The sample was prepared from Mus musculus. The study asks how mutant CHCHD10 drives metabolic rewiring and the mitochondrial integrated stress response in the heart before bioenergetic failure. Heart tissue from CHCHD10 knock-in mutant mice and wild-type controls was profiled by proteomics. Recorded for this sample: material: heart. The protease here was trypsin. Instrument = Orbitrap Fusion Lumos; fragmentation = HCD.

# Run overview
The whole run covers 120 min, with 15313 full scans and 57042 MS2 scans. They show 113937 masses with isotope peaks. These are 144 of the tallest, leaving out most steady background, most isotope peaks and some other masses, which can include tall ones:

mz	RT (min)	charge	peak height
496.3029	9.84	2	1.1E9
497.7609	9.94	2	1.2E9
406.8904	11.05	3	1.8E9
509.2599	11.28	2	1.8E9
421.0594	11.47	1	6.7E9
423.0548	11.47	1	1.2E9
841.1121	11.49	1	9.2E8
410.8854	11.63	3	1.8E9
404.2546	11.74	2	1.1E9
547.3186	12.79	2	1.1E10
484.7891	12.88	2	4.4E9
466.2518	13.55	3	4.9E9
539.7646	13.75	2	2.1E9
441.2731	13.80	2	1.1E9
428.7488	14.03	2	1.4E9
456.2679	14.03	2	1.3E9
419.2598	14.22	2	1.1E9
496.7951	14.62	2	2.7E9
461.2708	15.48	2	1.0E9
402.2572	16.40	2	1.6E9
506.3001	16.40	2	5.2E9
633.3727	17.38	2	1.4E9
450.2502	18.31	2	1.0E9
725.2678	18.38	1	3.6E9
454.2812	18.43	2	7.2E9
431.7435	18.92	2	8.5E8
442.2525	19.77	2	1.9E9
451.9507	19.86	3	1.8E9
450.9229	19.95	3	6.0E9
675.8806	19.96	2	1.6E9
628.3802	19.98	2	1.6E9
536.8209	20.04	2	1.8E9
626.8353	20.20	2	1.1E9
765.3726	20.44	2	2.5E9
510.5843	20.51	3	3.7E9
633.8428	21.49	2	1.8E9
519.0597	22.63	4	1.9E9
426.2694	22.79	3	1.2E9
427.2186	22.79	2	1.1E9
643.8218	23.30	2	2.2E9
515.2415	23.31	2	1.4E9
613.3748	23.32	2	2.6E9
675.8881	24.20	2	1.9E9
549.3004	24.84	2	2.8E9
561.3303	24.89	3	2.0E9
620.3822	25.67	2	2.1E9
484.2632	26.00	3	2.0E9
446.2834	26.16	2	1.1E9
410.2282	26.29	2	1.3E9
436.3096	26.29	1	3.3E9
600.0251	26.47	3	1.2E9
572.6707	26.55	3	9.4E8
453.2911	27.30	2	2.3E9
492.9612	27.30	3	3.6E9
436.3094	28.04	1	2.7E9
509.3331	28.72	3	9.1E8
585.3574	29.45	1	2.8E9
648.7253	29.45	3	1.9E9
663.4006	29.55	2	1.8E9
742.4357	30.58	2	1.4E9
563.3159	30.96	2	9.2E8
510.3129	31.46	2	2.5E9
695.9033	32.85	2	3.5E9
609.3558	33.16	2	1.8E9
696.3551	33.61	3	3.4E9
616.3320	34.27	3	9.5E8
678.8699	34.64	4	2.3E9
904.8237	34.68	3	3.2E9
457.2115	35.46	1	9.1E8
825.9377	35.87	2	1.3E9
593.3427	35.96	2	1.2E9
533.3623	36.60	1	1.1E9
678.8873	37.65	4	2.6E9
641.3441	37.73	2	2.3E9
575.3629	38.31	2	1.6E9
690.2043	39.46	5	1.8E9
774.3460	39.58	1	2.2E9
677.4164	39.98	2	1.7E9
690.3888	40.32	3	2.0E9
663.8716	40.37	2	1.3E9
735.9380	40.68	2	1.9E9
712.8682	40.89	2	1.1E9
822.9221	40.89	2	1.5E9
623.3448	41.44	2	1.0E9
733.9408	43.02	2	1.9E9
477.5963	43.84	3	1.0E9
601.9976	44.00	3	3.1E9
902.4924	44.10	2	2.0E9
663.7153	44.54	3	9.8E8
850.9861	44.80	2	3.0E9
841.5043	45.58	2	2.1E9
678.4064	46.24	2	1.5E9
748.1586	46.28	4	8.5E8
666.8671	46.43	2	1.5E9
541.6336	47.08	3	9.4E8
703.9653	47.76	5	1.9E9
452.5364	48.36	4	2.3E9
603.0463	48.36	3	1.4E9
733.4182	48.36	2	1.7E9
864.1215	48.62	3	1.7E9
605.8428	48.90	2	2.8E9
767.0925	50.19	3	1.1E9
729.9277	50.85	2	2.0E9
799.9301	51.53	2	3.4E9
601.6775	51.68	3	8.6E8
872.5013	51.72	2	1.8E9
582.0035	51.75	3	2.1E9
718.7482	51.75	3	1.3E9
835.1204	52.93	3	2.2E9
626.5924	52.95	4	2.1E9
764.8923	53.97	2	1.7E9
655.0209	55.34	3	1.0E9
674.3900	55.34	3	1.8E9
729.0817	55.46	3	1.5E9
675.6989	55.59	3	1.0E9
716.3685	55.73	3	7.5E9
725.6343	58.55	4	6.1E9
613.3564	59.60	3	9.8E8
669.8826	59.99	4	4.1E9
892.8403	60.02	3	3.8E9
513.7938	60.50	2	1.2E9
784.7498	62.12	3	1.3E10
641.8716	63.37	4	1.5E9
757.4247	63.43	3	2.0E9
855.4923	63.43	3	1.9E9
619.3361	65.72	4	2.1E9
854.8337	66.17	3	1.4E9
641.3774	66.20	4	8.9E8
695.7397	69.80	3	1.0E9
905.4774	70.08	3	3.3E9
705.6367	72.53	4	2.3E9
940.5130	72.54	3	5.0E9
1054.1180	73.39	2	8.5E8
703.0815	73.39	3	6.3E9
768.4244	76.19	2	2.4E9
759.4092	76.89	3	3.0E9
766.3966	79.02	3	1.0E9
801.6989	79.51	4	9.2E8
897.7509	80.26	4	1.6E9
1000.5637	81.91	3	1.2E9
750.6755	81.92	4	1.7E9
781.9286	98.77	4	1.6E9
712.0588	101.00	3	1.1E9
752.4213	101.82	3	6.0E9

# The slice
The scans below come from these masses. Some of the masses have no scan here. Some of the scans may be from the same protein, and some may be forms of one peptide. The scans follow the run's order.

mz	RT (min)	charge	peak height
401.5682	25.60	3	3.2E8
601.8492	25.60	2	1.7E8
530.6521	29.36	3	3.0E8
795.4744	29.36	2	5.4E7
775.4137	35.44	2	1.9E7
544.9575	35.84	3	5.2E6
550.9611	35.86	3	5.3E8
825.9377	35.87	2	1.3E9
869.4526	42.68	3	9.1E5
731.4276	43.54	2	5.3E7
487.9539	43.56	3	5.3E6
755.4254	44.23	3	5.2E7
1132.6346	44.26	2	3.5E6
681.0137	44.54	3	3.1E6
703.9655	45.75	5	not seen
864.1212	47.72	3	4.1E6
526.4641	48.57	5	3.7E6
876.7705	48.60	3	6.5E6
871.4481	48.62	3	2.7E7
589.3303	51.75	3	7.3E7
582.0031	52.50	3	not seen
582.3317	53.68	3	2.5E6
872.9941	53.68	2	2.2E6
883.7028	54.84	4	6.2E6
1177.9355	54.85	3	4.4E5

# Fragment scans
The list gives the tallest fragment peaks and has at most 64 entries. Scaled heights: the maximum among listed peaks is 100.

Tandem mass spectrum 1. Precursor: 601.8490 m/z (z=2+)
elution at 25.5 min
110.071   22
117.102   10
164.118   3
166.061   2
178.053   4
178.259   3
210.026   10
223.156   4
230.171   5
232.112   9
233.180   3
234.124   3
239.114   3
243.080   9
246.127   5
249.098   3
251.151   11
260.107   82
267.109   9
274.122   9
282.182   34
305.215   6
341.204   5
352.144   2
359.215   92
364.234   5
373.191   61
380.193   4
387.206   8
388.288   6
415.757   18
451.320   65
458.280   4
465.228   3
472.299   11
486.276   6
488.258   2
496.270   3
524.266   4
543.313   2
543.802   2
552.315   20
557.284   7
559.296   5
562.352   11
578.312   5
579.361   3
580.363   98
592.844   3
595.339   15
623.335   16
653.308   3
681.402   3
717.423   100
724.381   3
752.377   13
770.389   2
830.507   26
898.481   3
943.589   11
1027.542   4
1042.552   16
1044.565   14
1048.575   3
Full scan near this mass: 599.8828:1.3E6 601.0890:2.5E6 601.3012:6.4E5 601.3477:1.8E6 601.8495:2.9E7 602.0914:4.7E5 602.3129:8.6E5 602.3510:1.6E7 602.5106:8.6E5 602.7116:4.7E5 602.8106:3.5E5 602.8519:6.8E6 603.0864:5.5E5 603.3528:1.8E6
Top candidate: VC(+57.02)LLHEK(+304.21)
Estimated confidence: 99%
Protein: Albumin (Alb, P07724)
Identified fragments: imm H at 110.071; internal-LH-CO at 223.156; a2 at 232.112; internal-HE-CO at 239.114; internal-C(+57.02)L-CO at 246.127; internal-HE-H2O at 249.098; internal-LH at 251.151; b2 at 260.107; internal-HE at 267.109; internal-C(+57.02)L at 274.122; cleaved tag at 305.215; internal-LLH at 364.234; b3 at 373.191; internal-LHE at 380.193; internal-C(+57.02)LL at 387.206; y4++ at 415.757; y1 at 451.320; a4 at 458.280; y5++ at 472.299; b4 at 486.276; internal-C(+57.02)LLH at 524.266; y6-H2O++ at 543.313; y6-NH3++ at 543.802; y6++ at 552.315; y2-H2O at 562.352; y2 at 580.363; prec-H2O++ at 592.844; a5 at 595.339; b5 at 623.335; y3 at 717.423; a6 at 724.381; b6 at 752.377; y4 at 830.507; y5 at 943.589

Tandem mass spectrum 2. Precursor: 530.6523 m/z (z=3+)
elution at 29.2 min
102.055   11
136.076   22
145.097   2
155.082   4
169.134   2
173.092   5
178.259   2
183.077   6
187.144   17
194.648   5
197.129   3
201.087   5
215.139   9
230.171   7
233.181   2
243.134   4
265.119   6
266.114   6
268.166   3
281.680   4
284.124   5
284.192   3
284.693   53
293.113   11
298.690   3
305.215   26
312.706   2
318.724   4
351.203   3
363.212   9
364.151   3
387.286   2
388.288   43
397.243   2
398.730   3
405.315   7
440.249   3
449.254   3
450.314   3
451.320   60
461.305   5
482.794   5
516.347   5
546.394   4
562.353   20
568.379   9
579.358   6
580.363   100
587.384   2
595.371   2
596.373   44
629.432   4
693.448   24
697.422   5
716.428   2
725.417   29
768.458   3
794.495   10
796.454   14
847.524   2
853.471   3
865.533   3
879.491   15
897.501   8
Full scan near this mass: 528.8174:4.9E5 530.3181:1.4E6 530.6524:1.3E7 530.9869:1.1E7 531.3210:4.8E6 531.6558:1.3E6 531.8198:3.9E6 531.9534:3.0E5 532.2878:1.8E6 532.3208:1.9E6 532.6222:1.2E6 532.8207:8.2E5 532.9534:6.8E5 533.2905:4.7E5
Top candidate: K(+304.21)YEATLEK(+304.21)
Estimated confidence: 85%
Protein: Albumin (Alb, P07724)
Identified fragments: imm E at 102.055; imm Y at 136.076; internal-AT-CO at 145.097; internal-AT-H2O at 155.082; internal-AT at 173.092; internal-EA-H2O at 183.077; internal-TL-CO at 187.144; internal-TL-H2O at 197.129; internal-EA at 201.087; internal-TL at 215.139; internal-LE at 243.134; internal-YE-CO at 265.119; y2-H2O++ at 281.680; internal-YE at 293.113; b2++ at 298.690; cleaved tag at 305.215; b3++ at 363.212; internal-YEA at 364.151; b4++ at 398.730; a1 at 405.315; b5-H2O++ at 440.249; b5++ at 449.254; y1 at 451.320; y2-H2O at 562.353; a2 at 568.379; y2 at 580.363; b2 at 596.373; y3 at 693.448; a3 at 697.422; b3 at 725.417; a4 at 768.458; y4 at 794.495; b4 at 796.454; y5-H2O at 847.524; y5 at 865.533; b5-H2O at 879.491; b5 at 897.501

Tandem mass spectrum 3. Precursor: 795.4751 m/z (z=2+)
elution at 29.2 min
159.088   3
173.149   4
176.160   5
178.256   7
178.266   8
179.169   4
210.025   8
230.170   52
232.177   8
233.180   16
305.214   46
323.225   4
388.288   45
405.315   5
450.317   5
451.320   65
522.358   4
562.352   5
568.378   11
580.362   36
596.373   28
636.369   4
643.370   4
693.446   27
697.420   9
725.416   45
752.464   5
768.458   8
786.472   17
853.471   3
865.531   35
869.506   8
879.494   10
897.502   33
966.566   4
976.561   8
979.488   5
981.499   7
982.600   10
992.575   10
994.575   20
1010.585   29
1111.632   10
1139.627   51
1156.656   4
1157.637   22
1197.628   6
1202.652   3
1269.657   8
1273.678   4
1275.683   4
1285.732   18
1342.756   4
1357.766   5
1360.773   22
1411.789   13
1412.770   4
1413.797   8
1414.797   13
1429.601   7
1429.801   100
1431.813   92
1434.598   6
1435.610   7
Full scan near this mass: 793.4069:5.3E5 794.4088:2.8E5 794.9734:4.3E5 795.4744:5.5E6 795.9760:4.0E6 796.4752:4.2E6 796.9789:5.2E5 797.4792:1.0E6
Same neutral mass as scan 2, at another charge and at about the same time. The peaks in common include scan 2's b2, b3, b5, y1, y2, y3 and y5.
Top candidate: K(+304.21)YEATLEK(+304.21)
Estimated confidence: 70%
Close rivals: (+304.21)-KYEATLEK(+304.21) 10%
Localization is not certain.
Protein: Albumin (Alb, P07724)
Identified fragments (first sequence): cleaved tag at 305.214; a1 at 405.315; y1 at 451.320; y2-H2O at 562.352; a2 at 568.378; y2 at 580.362; b2 at 596.373; y3 at 693.446; a3 at 697.420; b3 at 725.416; prec-H2O++ at 786.472; y5 at 865.531; a5 at 869.506; b5-H2O at 879.494; b5 at 897.502; y6-H2O at 976.561; b6-H2O at 992.575; y6 at 994.575; b6 at 1010.585; a7 at 1111.632; b7 at 1139.627; y7 at 1157.637

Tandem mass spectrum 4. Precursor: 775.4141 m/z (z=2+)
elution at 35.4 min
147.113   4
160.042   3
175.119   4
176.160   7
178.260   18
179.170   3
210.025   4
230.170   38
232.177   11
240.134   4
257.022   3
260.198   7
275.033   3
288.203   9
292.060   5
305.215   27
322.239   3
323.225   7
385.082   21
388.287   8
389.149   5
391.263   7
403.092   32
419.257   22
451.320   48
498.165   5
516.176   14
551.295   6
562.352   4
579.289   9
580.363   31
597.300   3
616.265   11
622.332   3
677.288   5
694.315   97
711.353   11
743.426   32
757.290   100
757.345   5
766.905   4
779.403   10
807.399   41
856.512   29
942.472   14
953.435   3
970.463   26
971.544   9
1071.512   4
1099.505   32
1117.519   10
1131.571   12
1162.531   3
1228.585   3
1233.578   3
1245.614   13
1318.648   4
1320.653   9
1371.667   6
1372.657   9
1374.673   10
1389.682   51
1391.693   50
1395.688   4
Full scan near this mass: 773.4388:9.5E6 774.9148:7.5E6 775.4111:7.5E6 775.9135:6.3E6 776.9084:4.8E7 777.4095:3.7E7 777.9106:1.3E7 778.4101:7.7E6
Top candidate: (+304.21)-NC(+57.02)DLYEK(+304.21)
Estimated confidence: 99%
Protein: Albumin (Alb, P07724)
Identified fragments: cleaved tag at 305.215; internal-C(+57.02)DL at 389.149; a1 at 391.263; b1 at 419.257; y1 at 451.320; a2 at 551.295; y2-H2O at 562.352; b2 at 579.289; y2 at 580.363; b3-NH3 at 677.288; b3 at 694.315; y3 at 743.426; prec-NH3++ at 766.905; a4 at 779.403; b4 at 807.399; y4 at 856.512; a5 at 942.472; b5-NH3 at 953.435; b5 at 970.463; y5 at 971.544; a6 at 1071.512; b6 at 1099.505; y6 at 1131.571

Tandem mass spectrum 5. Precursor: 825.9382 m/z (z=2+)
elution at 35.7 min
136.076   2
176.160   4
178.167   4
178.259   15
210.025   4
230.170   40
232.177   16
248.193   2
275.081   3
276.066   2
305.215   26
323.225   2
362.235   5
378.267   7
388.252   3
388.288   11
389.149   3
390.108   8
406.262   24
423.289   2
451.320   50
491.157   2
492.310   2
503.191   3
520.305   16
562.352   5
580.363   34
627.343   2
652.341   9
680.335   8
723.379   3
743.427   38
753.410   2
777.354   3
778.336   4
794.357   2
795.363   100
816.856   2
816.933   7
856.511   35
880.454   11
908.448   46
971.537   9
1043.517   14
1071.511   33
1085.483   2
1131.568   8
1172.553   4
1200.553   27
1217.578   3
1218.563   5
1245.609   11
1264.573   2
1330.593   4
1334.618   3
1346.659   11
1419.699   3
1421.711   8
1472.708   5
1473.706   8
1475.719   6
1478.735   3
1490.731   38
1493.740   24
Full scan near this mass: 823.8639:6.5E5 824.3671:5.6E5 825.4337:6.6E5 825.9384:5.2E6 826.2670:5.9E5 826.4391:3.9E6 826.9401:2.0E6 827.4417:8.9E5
Relative to scan 4, the neutral mass is about 101.05 Da heavier. Recurring here: scan 4's y1, y2, y3, y4, y5 and y6. Moved by the same mass: scan 4's b1 to 520.305 (b2 here), b2 to 680.335 (b3 here), b3 to 795.363 (b4 here), b4 to 908.448 (b5 here), b5 to 1071.511 (b6 here).
Top candidate: (+304.21)-TNC(+57.02)DLYEK(+304.21)
Estimated confidence: 99%
Protein: Albumin (Alb, P07724)
Identified fragments: imm Y at 136.076; internal-NC(+57.02) at 275.081; internal-C(+57.02)D at 276.066; cleaved tag at 305.215; a1 at 378.267; internal-C(+57.02)DL at 389.149; internal-NC(+57.02)D at 390.108; b1 at 406.262; y1 at 451.320; a2 at 492.310; internal-NC(+57.02)DL at 503.191; b2 at 520.305; y2-H2O at 562.352; y2 at 580.363; a3 at 652.341; b3 at 680.335; y3 at 743.427; b4-H2O at 777.354; b4-NH3 at 778.336; b4 at 795.363; prec-H2O++ at 816.933; y4 at 856.511; a5 at 880.454; b5 at 908.448; y5 at 971.537; a6 at 1043.517; b6 at 1071.511; y6 at 1131.568; a7 at 1172.553; b7 at 1200.553; y7 at 1245.609

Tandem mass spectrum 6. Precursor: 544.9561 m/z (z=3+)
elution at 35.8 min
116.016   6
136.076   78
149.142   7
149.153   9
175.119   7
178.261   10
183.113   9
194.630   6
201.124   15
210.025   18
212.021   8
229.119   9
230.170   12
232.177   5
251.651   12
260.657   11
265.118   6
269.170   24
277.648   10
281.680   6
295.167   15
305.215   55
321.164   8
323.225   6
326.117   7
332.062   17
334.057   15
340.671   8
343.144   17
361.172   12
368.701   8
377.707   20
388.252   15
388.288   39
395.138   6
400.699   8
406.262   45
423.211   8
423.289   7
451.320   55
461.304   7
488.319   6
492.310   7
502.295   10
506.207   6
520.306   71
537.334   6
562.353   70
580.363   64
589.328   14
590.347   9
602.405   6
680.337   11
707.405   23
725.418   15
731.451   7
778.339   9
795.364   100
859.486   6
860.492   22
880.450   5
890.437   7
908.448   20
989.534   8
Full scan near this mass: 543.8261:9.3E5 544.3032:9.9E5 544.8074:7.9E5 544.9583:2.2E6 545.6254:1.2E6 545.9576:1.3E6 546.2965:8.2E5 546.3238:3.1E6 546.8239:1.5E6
Top candidate: unassigned

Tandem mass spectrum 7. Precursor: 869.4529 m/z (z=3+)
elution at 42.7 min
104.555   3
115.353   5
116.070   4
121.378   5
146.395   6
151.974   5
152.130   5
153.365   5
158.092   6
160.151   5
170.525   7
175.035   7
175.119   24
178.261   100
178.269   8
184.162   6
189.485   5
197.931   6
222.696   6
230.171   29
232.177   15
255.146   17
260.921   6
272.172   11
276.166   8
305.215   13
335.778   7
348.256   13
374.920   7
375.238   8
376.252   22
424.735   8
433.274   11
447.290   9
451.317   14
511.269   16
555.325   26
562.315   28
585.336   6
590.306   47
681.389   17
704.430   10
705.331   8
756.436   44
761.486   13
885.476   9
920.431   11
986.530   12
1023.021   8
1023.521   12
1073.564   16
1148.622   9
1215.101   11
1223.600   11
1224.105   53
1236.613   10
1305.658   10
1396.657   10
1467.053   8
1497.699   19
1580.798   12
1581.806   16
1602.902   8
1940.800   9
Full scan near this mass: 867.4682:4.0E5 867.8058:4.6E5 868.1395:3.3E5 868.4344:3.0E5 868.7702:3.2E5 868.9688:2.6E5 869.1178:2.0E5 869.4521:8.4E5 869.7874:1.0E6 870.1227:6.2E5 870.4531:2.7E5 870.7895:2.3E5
Top candidate: unidentified

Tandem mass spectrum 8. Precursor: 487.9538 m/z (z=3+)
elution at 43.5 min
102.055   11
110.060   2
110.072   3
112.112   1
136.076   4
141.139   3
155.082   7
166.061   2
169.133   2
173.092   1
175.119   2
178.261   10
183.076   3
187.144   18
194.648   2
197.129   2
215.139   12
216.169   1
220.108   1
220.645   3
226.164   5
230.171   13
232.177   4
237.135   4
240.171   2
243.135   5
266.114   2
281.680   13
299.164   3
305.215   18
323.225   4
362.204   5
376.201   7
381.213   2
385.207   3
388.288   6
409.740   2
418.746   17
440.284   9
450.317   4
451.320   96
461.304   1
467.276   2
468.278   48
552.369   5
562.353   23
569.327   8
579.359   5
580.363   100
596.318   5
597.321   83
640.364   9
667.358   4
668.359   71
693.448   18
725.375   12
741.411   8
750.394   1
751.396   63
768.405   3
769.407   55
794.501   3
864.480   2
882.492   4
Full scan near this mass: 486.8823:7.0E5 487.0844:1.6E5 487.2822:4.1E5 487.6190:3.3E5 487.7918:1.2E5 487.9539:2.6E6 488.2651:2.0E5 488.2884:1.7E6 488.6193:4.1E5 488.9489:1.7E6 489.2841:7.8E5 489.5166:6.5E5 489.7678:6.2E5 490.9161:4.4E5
Against scan 2, the neutral mass is about 128.10 Da lighter. The peaks in common include scan 2's y1, y2, y3 and y4. Shifted by that mass: scan 2's b2 to 468.278 (b1 here), b3 to 597.321 (b2 here), b4 to 668.359 (b3 here), b5 to 769.407 (b4 here).
Top candidate: (+304.21)-YEATLEK(+304.21)
Estimated confidence: 99%
Protein: Albumin (Alb, P07724)
Identified fragments: imm E at 102.055; imm Y at 136.076; internal-AT-H2O at 155.082; internal-AT at 173.092; internal-TL-CO at 187.144; internal-TL-H2O at 197.129; internal-TL at 215.139; y1++ at 226.164; internal-LE at 243.135; y2-H2O++ at 281.680; cleaved tag at 305.215; a1 at 440.284; y1 at 451.320; b1 at 468.278; y2-H2O at 562.353; a2 at 569.327; y2 at 580.363; b2 at 597.321; a3 at 640.364; b3 at 668.359; y3 at 693.448; a4 at 741.411; b4-H2O at 751.396; b4 at 769.407; y4 at 794.501; b5-H2O at 864.480; b5 at 882.492

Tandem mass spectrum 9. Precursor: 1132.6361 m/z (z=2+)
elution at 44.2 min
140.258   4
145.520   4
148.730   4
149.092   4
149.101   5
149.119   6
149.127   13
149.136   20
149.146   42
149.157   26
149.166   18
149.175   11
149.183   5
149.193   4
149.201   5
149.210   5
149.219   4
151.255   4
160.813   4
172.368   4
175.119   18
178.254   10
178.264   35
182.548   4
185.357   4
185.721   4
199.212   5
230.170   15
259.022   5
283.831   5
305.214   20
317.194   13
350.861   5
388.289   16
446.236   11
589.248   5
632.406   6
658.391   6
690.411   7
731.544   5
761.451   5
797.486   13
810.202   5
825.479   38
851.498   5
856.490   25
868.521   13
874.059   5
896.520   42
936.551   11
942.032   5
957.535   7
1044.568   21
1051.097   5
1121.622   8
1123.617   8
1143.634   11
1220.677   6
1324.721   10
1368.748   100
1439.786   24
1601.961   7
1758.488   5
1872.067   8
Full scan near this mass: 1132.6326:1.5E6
Top candidate: YTQK(+304.21)APQVSTPTLVEAAR
Estimated confidence: 99%
Protein: Albumin (Alb, P07724)
Identified fragments: y1 at 175.119; cleaved tag at 305.214; y3 at 317.194; y4 at 446.236; internal-QK(+304.21)A at 632.406; y6 at 658.391; a4 at 797.486; b4 at 825.479; y8 at 856.490; a5 at 868.521; b5 at 896.520; y15++ at 936.551; y9 at 957.535; y10 at 1044.568; y17++ at 1051.097; b7 at 1121.622; prec-H2O++ at 1123.617; y11 at 1143.634; y13 at 1368.748; y14 at 1439.786

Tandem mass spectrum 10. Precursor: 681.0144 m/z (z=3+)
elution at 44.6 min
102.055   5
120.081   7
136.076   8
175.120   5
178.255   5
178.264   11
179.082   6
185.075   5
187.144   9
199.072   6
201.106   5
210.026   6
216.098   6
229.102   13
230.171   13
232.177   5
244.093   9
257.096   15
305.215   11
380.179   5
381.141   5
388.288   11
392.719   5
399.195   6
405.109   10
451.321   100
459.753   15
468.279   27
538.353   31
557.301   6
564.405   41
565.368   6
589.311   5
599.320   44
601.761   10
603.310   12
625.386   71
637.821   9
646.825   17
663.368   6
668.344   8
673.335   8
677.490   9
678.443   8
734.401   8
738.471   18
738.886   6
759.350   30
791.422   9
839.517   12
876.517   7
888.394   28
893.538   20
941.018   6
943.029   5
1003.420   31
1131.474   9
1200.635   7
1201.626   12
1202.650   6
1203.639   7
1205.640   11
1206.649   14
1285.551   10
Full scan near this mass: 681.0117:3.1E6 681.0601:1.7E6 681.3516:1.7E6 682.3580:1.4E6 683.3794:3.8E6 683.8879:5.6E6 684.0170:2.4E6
Top candidate: (+304.21)-YMC(+57.02)EN(+0.98)QATISSK(+304.21)
Estimated confidence: 98%
Protein: Albumin (Alb, P07724)
Identified fragments: imm E at 102.055; imm Y at 136.076; internal-N(+0.98)Q-CO at 216.098; internal-N(+0.98)Q at 244.093; cleaved tag at 305.215; internal-C(+57.02)EN(+0.98) at 405.109; y1 at 451.321; b1 at 468.279; y2 at 538.353; b2 at 599.320; y3 at 625.386; y4 at 738.471; b3 at 759.350; y5 at 839.517; b4 at 888.394; b5 at 1003.420; b6 at 1131.474; b8-H2O at 1285.551

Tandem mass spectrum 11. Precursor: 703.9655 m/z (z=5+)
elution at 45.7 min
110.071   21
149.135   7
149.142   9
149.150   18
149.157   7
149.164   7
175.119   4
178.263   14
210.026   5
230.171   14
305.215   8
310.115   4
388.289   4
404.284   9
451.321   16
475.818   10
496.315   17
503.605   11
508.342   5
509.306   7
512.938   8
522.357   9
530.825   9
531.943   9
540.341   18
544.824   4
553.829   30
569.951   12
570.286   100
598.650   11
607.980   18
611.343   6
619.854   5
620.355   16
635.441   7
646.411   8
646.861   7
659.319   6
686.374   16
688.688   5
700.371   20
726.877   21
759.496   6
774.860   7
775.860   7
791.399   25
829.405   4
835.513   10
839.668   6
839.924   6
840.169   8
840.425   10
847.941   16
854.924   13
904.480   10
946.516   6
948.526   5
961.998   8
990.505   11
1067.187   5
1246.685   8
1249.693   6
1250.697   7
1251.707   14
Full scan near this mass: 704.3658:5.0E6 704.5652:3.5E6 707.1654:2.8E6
Top candidate: (+304.21)-VNK(+304.21)EC(+57.02)C(+57.02)HGDLLEC(+57.02)ADDRAELAK(+304.21)
Estimated confidence: 99%
Protein: Albumin (Alb, P07724)
Identified fragments: imm H at 110.071; cleaved tag at 305.215; internal-HGD at 310.115; b1 at 404.284; y1 at 451.321; b3++ at 475.818; y6++ at 496.315; b7+++ at 512.938; y2 at 522.357; b8+++ at 531.943; b4++ at 540.341; y7-H2O++ at 544.824; y7++ at 553.829; b9+++ at 570.286; b10+++ at 607.980; y8++ at 611.343; b5++ at 620.355; y3 at 635.441; y9++ at 646.861; b12+++ at 688.688; b6++ at 700.371; y10++ at 726.877; y11++ at 791.399; y12++ at 847.941; b9++ at 854.924; y13++ at 904.480; y14++ at 961.998; y15++ at 990.505

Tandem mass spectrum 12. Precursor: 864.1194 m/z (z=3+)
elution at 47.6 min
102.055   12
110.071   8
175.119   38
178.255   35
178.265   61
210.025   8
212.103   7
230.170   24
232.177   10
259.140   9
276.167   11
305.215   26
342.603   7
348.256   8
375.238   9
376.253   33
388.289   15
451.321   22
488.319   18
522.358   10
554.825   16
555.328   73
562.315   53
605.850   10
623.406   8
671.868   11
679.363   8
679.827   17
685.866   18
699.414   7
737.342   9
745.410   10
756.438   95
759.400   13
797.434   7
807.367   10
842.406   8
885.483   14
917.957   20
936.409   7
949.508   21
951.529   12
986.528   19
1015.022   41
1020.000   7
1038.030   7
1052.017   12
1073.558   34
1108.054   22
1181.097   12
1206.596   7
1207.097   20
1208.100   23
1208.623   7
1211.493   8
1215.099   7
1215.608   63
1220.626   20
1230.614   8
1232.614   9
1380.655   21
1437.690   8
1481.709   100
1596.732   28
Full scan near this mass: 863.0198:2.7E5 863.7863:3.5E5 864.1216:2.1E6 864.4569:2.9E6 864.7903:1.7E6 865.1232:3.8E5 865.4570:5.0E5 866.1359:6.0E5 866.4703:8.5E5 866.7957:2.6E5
Top candidate: (+304.21)-AADK(+304.21)DTC(+57.02)FSTEGPNLVTR
Estimated confidence: 99%
Protein: Albumin (Alb, P07724)
Identified fragments: imm E at 102.055; y1 at 175.119; internal-PN at 212.103; y2-NH3 at 259.140; y2 at 276.167; cleaved tag at 305.215; a1 at 348.256; y3 at 375.238; b1 at 376.253; y4 at 488.319; b5++ at 555.328; b3 at 562.315; b6++ at 605.850; b7++ at 685.866; y6 at 699.414; y7 at 756.438; b8++ at 759.400; y8 at 885.483; b11++ at 917.957; y9 at 986.528; y15++ at 1015.022; b14++ at 1052.017; y10 at 1073.558; y17++ at 1108.054; b17++ at 1208.623; y11 at 1220.626; y12 at 1380.655; y13 at 1481.709; y14 at 1596.732

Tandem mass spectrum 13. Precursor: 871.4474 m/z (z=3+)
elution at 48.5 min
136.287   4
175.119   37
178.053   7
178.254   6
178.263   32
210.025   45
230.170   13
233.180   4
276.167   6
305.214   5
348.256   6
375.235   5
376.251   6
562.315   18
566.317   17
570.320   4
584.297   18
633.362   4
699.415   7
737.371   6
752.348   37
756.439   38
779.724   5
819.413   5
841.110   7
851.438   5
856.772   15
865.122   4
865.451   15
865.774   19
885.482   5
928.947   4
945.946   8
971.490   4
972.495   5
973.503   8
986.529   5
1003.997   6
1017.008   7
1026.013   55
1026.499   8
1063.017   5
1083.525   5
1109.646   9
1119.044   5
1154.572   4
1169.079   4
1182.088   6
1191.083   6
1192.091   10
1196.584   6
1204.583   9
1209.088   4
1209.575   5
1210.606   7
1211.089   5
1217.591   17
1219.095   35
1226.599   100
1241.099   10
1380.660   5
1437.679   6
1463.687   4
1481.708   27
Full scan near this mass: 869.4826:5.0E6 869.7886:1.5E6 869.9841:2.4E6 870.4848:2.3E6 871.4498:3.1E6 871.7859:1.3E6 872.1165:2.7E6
Relative to scan 12, this peptide measures about 21.98 Da heavier. The peaks in common include scan 12's y2, y3, y6, y7, y8, y9, y12 and y13. Shifted by that mass, divided by the ion's charge: scan 12's b5++ to 566.317, b11++ to 928.947, b14++ to 1063.017, y15++ to 1026.013, y17++ to 1119.044.
Top candidate: (+304.21)-AADK(+304.21)DTC(+57.02)FSTEGPNLVTR with a sodium ion in place of a proton (+21.982 Da); the site is not settled
Estimated confidence: 90%
Protein: Albumin (Alb, P07724)
Identified fragments: y1 at 175.119; y2 at 276.167; cleaved tag at 305.214; a1 at 348.256; y3 at 375.235; b1 at 376.251; b3 at 562.315; b5++ at 566.317; y6 at 699.415; y7 at 756.439; prec-H2O+++ at 865.451; prec-NH3+++ at 865.774; y8 at 885.482; b11++ at 928.947; y9 at 986.529; y15-H2O++ at 1017.008; y15++ at 1026.013; b14++ at 1063.017; y16++ at 1083.525; y17++ at 1119.044; b16++ at 1169.079; b17-H2O++ at 1210.606; b17-NH3++ at 1211.089; y12 at 1380.660; y13-H2O at 1463.687; y13 at 1481.708

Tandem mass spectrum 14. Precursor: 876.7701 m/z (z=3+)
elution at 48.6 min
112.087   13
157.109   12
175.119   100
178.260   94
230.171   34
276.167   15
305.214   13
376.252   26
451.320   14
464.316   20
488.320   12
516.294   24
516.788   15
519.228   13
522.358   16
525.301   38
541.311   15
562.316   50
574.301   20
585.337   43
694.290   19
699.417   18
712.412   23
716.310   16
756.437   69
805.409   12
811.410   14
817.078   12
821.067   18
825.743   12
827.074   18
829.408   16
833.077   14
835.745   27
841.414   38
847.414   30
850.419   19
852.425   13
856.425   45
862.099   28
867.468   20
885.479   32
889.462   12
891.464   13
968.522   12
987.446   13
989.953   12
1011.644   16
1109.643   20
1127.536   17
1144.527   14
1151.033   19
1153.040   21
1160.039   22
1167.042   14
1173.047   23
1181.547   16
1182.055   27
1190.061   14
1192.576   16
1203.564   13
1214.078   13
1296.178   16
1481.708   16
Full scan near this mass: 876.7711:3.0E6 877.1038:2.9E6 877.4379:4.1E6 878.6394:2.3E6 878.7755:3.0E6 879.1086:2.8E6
Relative to scan 12, the neutral mass is about 37.95 Da heavier. Recurring here: scan 12's b3, y1, y2, y4, y6, y7, y8 and y13. Moved by the same mass, divided by the ion's charge: that scan's b5++ to 574.301.
Top candidate: (+304.21)-AADK(+304.21)DTC(+57.02)FSTEGPNLVTR + a calcium ion in place of two protons (+37.947 Da) (site open)
Estimated confidence: 90%
Protein: Albumin (Alb, P07724)
Identified fragments: imm R-NH3 at 112.087; y1-H2O at 157.109; y1 at 175.119; y2 at 276.167; cleaved tag at 305.214; b1 at 376.252; y4 at 488.320; internal-PNLVT at 525.301; b3 at 562.316; b5++ at 574.301; y5-NH3 at 585.337; y6 at 699.417; y7 at 756.437; y8-H2O at 867.468; y8 at 885.479; y9-H2O at 968.522; b15++ at 1127.536; y13 at 1481.708

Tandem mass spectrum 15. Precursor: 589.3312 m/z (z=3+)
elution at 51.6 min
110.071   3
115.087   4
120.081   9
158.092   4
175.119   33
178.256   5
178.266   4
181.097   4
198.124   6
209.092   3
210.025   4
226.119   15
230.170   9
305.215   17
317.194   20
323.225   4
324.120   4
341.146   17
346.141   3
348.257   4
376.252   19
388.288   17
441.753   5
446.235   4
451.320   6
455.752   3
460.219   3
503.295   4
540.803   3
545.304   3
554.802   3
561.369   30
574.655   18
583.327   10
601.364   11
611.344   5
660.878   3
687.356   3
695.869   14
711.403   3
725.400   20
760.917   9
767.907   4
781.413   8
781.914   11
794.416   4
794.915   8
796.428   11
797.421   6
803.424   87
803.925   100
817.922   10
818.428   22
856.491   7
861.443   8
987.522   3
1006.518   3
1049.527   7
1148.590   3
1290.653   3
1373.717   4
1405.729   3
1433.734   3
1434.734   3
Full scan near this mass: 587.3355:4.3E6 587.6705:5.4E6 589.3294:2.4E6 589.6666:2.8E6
Top candidate: no peptide assigned

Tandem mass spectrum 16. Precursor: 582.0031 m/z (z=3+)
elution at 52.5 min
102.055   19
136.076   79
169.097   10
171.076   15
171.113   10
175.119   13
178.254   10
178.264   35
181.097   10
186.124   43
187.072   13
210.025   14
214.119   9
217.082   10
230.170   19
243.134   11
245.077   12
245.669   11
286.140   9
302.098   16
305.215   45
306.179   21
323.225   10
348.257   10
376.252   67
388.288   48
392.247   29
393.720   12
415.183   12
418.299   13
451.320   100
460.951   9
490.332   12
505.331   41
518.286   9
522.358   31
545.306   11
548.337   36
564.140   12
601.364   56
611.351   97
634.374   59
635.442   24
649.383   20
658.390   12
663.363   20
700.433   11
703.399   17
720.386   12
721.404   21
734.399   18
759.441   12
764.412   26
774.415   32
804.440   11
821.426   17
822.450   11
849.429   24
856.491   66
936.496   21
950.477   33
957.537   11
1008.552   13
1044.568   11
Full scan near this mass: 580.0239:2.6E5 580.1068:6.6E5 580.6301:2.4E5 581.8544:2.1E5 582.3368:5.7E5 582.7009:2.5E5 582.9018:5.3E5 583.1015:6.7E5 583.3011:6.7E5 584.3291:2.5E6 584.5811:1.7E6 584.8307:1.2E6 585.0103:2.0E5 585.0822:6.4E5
Against scan 9, the neutral mass is about 520.27 Da lighter. Recurring here: that scan's y1, y6, y8, y9 and y10. Shifted by that mass: that scan's b5 to 376.252 (b1 here), b7 to 601.364 (b3 here).
Top candidate: (+304.21)-APQVSTPTLVEAAR
Estimated confidence: 99%
Protein: Albumin (Alb, P07724)
Identified fragments: imm E at 102.055; y1 at 175.119; cleaved tag at 305.215; a1 at 348.257; b1 at 376.252; y5 at 545.306; b3 at 601.364; y6 at 658.390; b4 at 700.433; y7 at 759.441; y8 at 856.491; y9 at 957.537; y10 at 1044.568

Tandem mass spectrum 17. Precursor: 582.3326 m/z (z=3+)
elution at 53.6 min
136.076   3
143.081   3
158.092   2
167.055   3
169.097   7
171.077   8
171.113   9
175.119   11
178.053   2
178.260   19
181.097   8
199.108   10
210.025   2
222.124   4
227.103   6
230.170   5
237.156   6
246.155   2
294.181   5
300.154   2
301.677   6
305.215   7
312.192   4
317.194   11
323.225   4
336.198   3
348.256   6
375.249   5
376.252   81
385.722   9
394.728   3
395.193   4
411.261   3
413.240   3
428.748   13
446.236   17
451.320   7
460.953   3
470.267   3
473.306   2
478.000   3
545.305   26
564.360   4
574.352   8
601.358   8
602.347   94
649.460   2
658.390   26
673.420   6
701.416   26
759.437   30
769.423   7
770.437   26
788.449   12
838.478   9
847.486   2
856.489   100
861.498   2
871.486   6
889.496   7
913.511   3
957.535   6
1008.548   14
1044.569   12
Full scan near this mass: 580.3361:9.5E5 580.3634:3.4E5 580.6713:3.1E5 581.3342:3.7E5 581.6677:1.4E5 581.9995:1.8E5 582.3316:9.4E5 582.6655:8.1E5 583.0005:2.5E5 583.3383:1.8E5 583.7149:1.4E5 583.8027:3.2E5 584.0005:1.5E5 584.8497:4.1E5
Against scan 16, the neutral mass is about 0.99 Da heavier. The peaks in common include that scan's b1, y1, y5, y6, y7, y8, y9 and y10. Moved by the same mass: scan 16's b3 to 602.347, b4 to 701.416.
Top candidate: (+304.21)-APQ(+0.98)VSTPTLVEAAR
Estimated confidence: 99%
Protein: Albumin (Alb, P07724)
Identified fragments: internal-AA at 143.081; y1-NH3 at 158.092; internal-TP-CO at 171.113; y1 at 175.119; internal-TP-H2O at 181.097; internal-TP at 199.108; internal-PQ(+0.98) at 227.103; y2 at 246.155; internal-PTL-H2O at 294.181; internal-TPT at 300.154; cleaved tag at 305.215; internal-PTL at 312.192; y3 at 317.194; a1 at 348.256; b1 at 376.252; internal-PTLV at 411.261; internal-TPTL at 413.240; y8++ at 428.748; y4 at 446.236; y9-H2O++ at 470.267; b2 at 473.306; y5 at 545.305; a3 at 574.352; b3 at 602.347; y6 at 658.390; a4 at 673.420; b4 at 701.416; y7 at 759.437; b5-H2O at 770.437; b5 at 788.449; y8-H2O at 838.478; y8 at 856.489; a6 at 861.498; b6-H2O at 871.486; b6 at 889.496; y9 at 957.535; y10 at 1044.569

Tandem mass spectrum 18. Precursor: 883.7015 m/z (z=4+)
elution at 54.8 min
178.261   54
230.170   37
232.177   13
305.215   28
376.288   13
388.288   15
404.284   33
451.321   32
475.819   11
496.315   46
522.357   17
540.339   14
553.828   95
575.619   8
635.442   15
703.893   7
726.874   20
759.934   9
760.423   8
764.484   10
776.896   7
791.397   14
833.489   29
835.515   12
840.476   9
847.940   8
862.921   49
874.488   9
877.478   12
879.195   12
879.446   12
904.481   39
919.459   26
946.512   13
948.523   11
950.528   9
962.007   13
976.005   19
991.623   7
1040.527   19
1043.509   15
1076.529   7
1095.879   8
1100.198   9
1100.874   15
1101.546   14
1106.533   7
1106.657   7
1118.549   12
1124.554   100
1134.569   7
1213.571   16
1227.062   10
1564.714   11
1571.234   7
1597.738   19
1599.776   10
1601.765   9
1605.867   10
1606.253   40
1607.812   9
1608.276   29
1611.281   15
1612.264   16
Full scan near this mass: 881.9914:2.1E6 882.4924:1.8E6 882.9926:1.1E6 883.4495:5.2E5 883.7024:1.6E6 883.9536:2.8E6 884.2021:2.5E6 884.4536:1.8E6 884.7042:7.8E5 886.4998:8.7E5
Against scan 11, this peptide measures about 15.99 Da heavier. Recurring here: scan 11's y2, y3, y6++, y7++, y10++, y11++, y12++ and y13++. Moved by the same mass, divided by the ion's charge: scan 11's b9++ to 862.921, b9+++ to 575.619.
Top candidate: (+304.21)-VNK(+304.21)EC(+57.02)C(+57.02)H(+15.99)GDLLEC(+57.02)ADDRAELAK(+304.21)
Estimated confidence: 90%
Protein: Albumin (Alb, P07724)
Identified fragments: cleaved tag at 305.215; a1 at 376.288; b1 at 404.284; y1 at 451.321; b3++ at 475.819; y6++ at 496.315; y2 at 522.357; b4++ at 540.339; y7++ at 553.828; b9+++ at 575.619; y3 at 635.442; y10++ at 726.874; y4 at 764.484; b7++ at 776.896; y11++ at 791.397; y5 at 835.515; y12++ at 847.940; b9++ at 862.921; prec-H2O++++ at 879.195; prec-NH3++++ at 879.446; y13++ at 904.481; b10++ at 919.459; b11++ at 976.005; y6 at 991.623; b12++ at 1040.527; y21+++ at 1043.509; y7 at 1106.657; b15++ at 1213.571; y18++ at 1227.062

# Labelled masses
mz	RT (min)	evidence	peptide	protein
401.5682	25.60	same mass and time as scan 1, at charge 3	VC(+57.02)LLHEK(+304.21)	Alb
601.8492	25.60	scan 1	VC(+57.02)LLHEK(+304.21)	Alb
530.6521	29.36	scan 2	K(+304.21)YEATLEK(+304.21)	Alb
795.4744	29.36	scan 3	K(+304.21)YEATLEK(+304.21) (site uncertain)	Alb
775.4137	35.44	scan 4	(+304.21)-NC(+57.02)DLYEK(+304.21)	Alb
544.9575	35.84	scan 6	unlabelled	-
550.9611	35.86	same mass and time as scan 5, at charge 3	(+304.21)-TNC(+57.02)DLYEK(+304.21)	Alb
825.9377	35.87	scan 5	(+304.21)-TNC(+57.02)DLYEK(+304.21)	Alb
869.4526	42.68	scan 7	unlabelled	-
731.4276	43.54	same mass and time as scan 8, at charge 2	(+304.21)-YEATLEK(+304.21)	Alb
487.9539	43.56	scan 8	(+304.21)-YEATLEK(+304.21)	Alb
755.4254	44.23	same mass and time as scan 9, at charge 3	YTQK(+304.21)APQVSTPTLVEAAR	Alb
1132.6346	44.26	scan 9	YTQK(+304.21)APQVSTPTLVEAAR	Alb
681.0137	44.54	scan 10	(+304.21)-YMC(+57.02)EN(+0.98)QATISSK(+304.21)	Alb
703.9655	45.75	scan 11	(+304.21)-VNK(+304.21)EC(+57.02)C(+57.02)HGDLLEC(+57.02)ADDRAELAK(+304.21)	Alb
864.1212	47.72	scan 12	(+304.21)-AADK(+304.21)DTC(+57.02)FSTEGPNLVTR	Alb
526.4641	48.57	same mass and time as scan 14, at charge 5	(+304.21)-AADK(+304.21)DTC(+57.02)FSTEGPNLVTR plus a calcium ion in place of two protons (+37.947 Da), site not determined	Alb
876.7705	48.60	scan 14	(+304.21)-AADK(+304.21)DTC(+57.02)FSTEGPNLVTR with a calcium ion in place of two protons (+37.947 Da); the site is not settled	Alb
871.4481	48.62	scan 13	(+304.21)-AADK(+304.21)DTC(+57.02)FSTEGPNLVTR, carrying a sodium ion in place of a proton (+21.982 Da) at an undetermined site	Alb
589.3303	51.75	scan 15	unlabelled	-
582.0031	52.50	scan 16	(+304.21)-APQVSTPTLVEAAR	Alb
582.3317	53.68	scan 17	(+304.21)-APQ(+0.98)VSTPTLVEAAR	Alb
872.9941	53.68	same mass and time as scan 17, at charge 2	(+304.21)-APQ(+0.98)VSTPTLVEAAR	Alb
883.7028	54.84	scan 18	(+304.21)-VNK(+304.21)EC(+57.02)C(+57.02)H(+15.99)GDLLEC(+57.02)ADDRAELAK(+304.21)	Alb
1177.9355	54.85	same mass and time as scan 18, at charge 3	(+304.21)-VNK(+304.21)EC(+57.02)C(+57.02)H(+15.99)GDLLEC(+57.02)ADDRAELAK(+304.21)	Alb

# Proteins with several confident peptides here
- Scans 1, 2, 3, 4, 5, 8, 9, 10, 11, 12, 13, 14, 16, 17 and 18: 10 peptides of Albumin (Alb, P07724). These scans cover residues 265-298, 376-383, 414-421, 435-452, 484-490 and 585-602 of its 608 residues.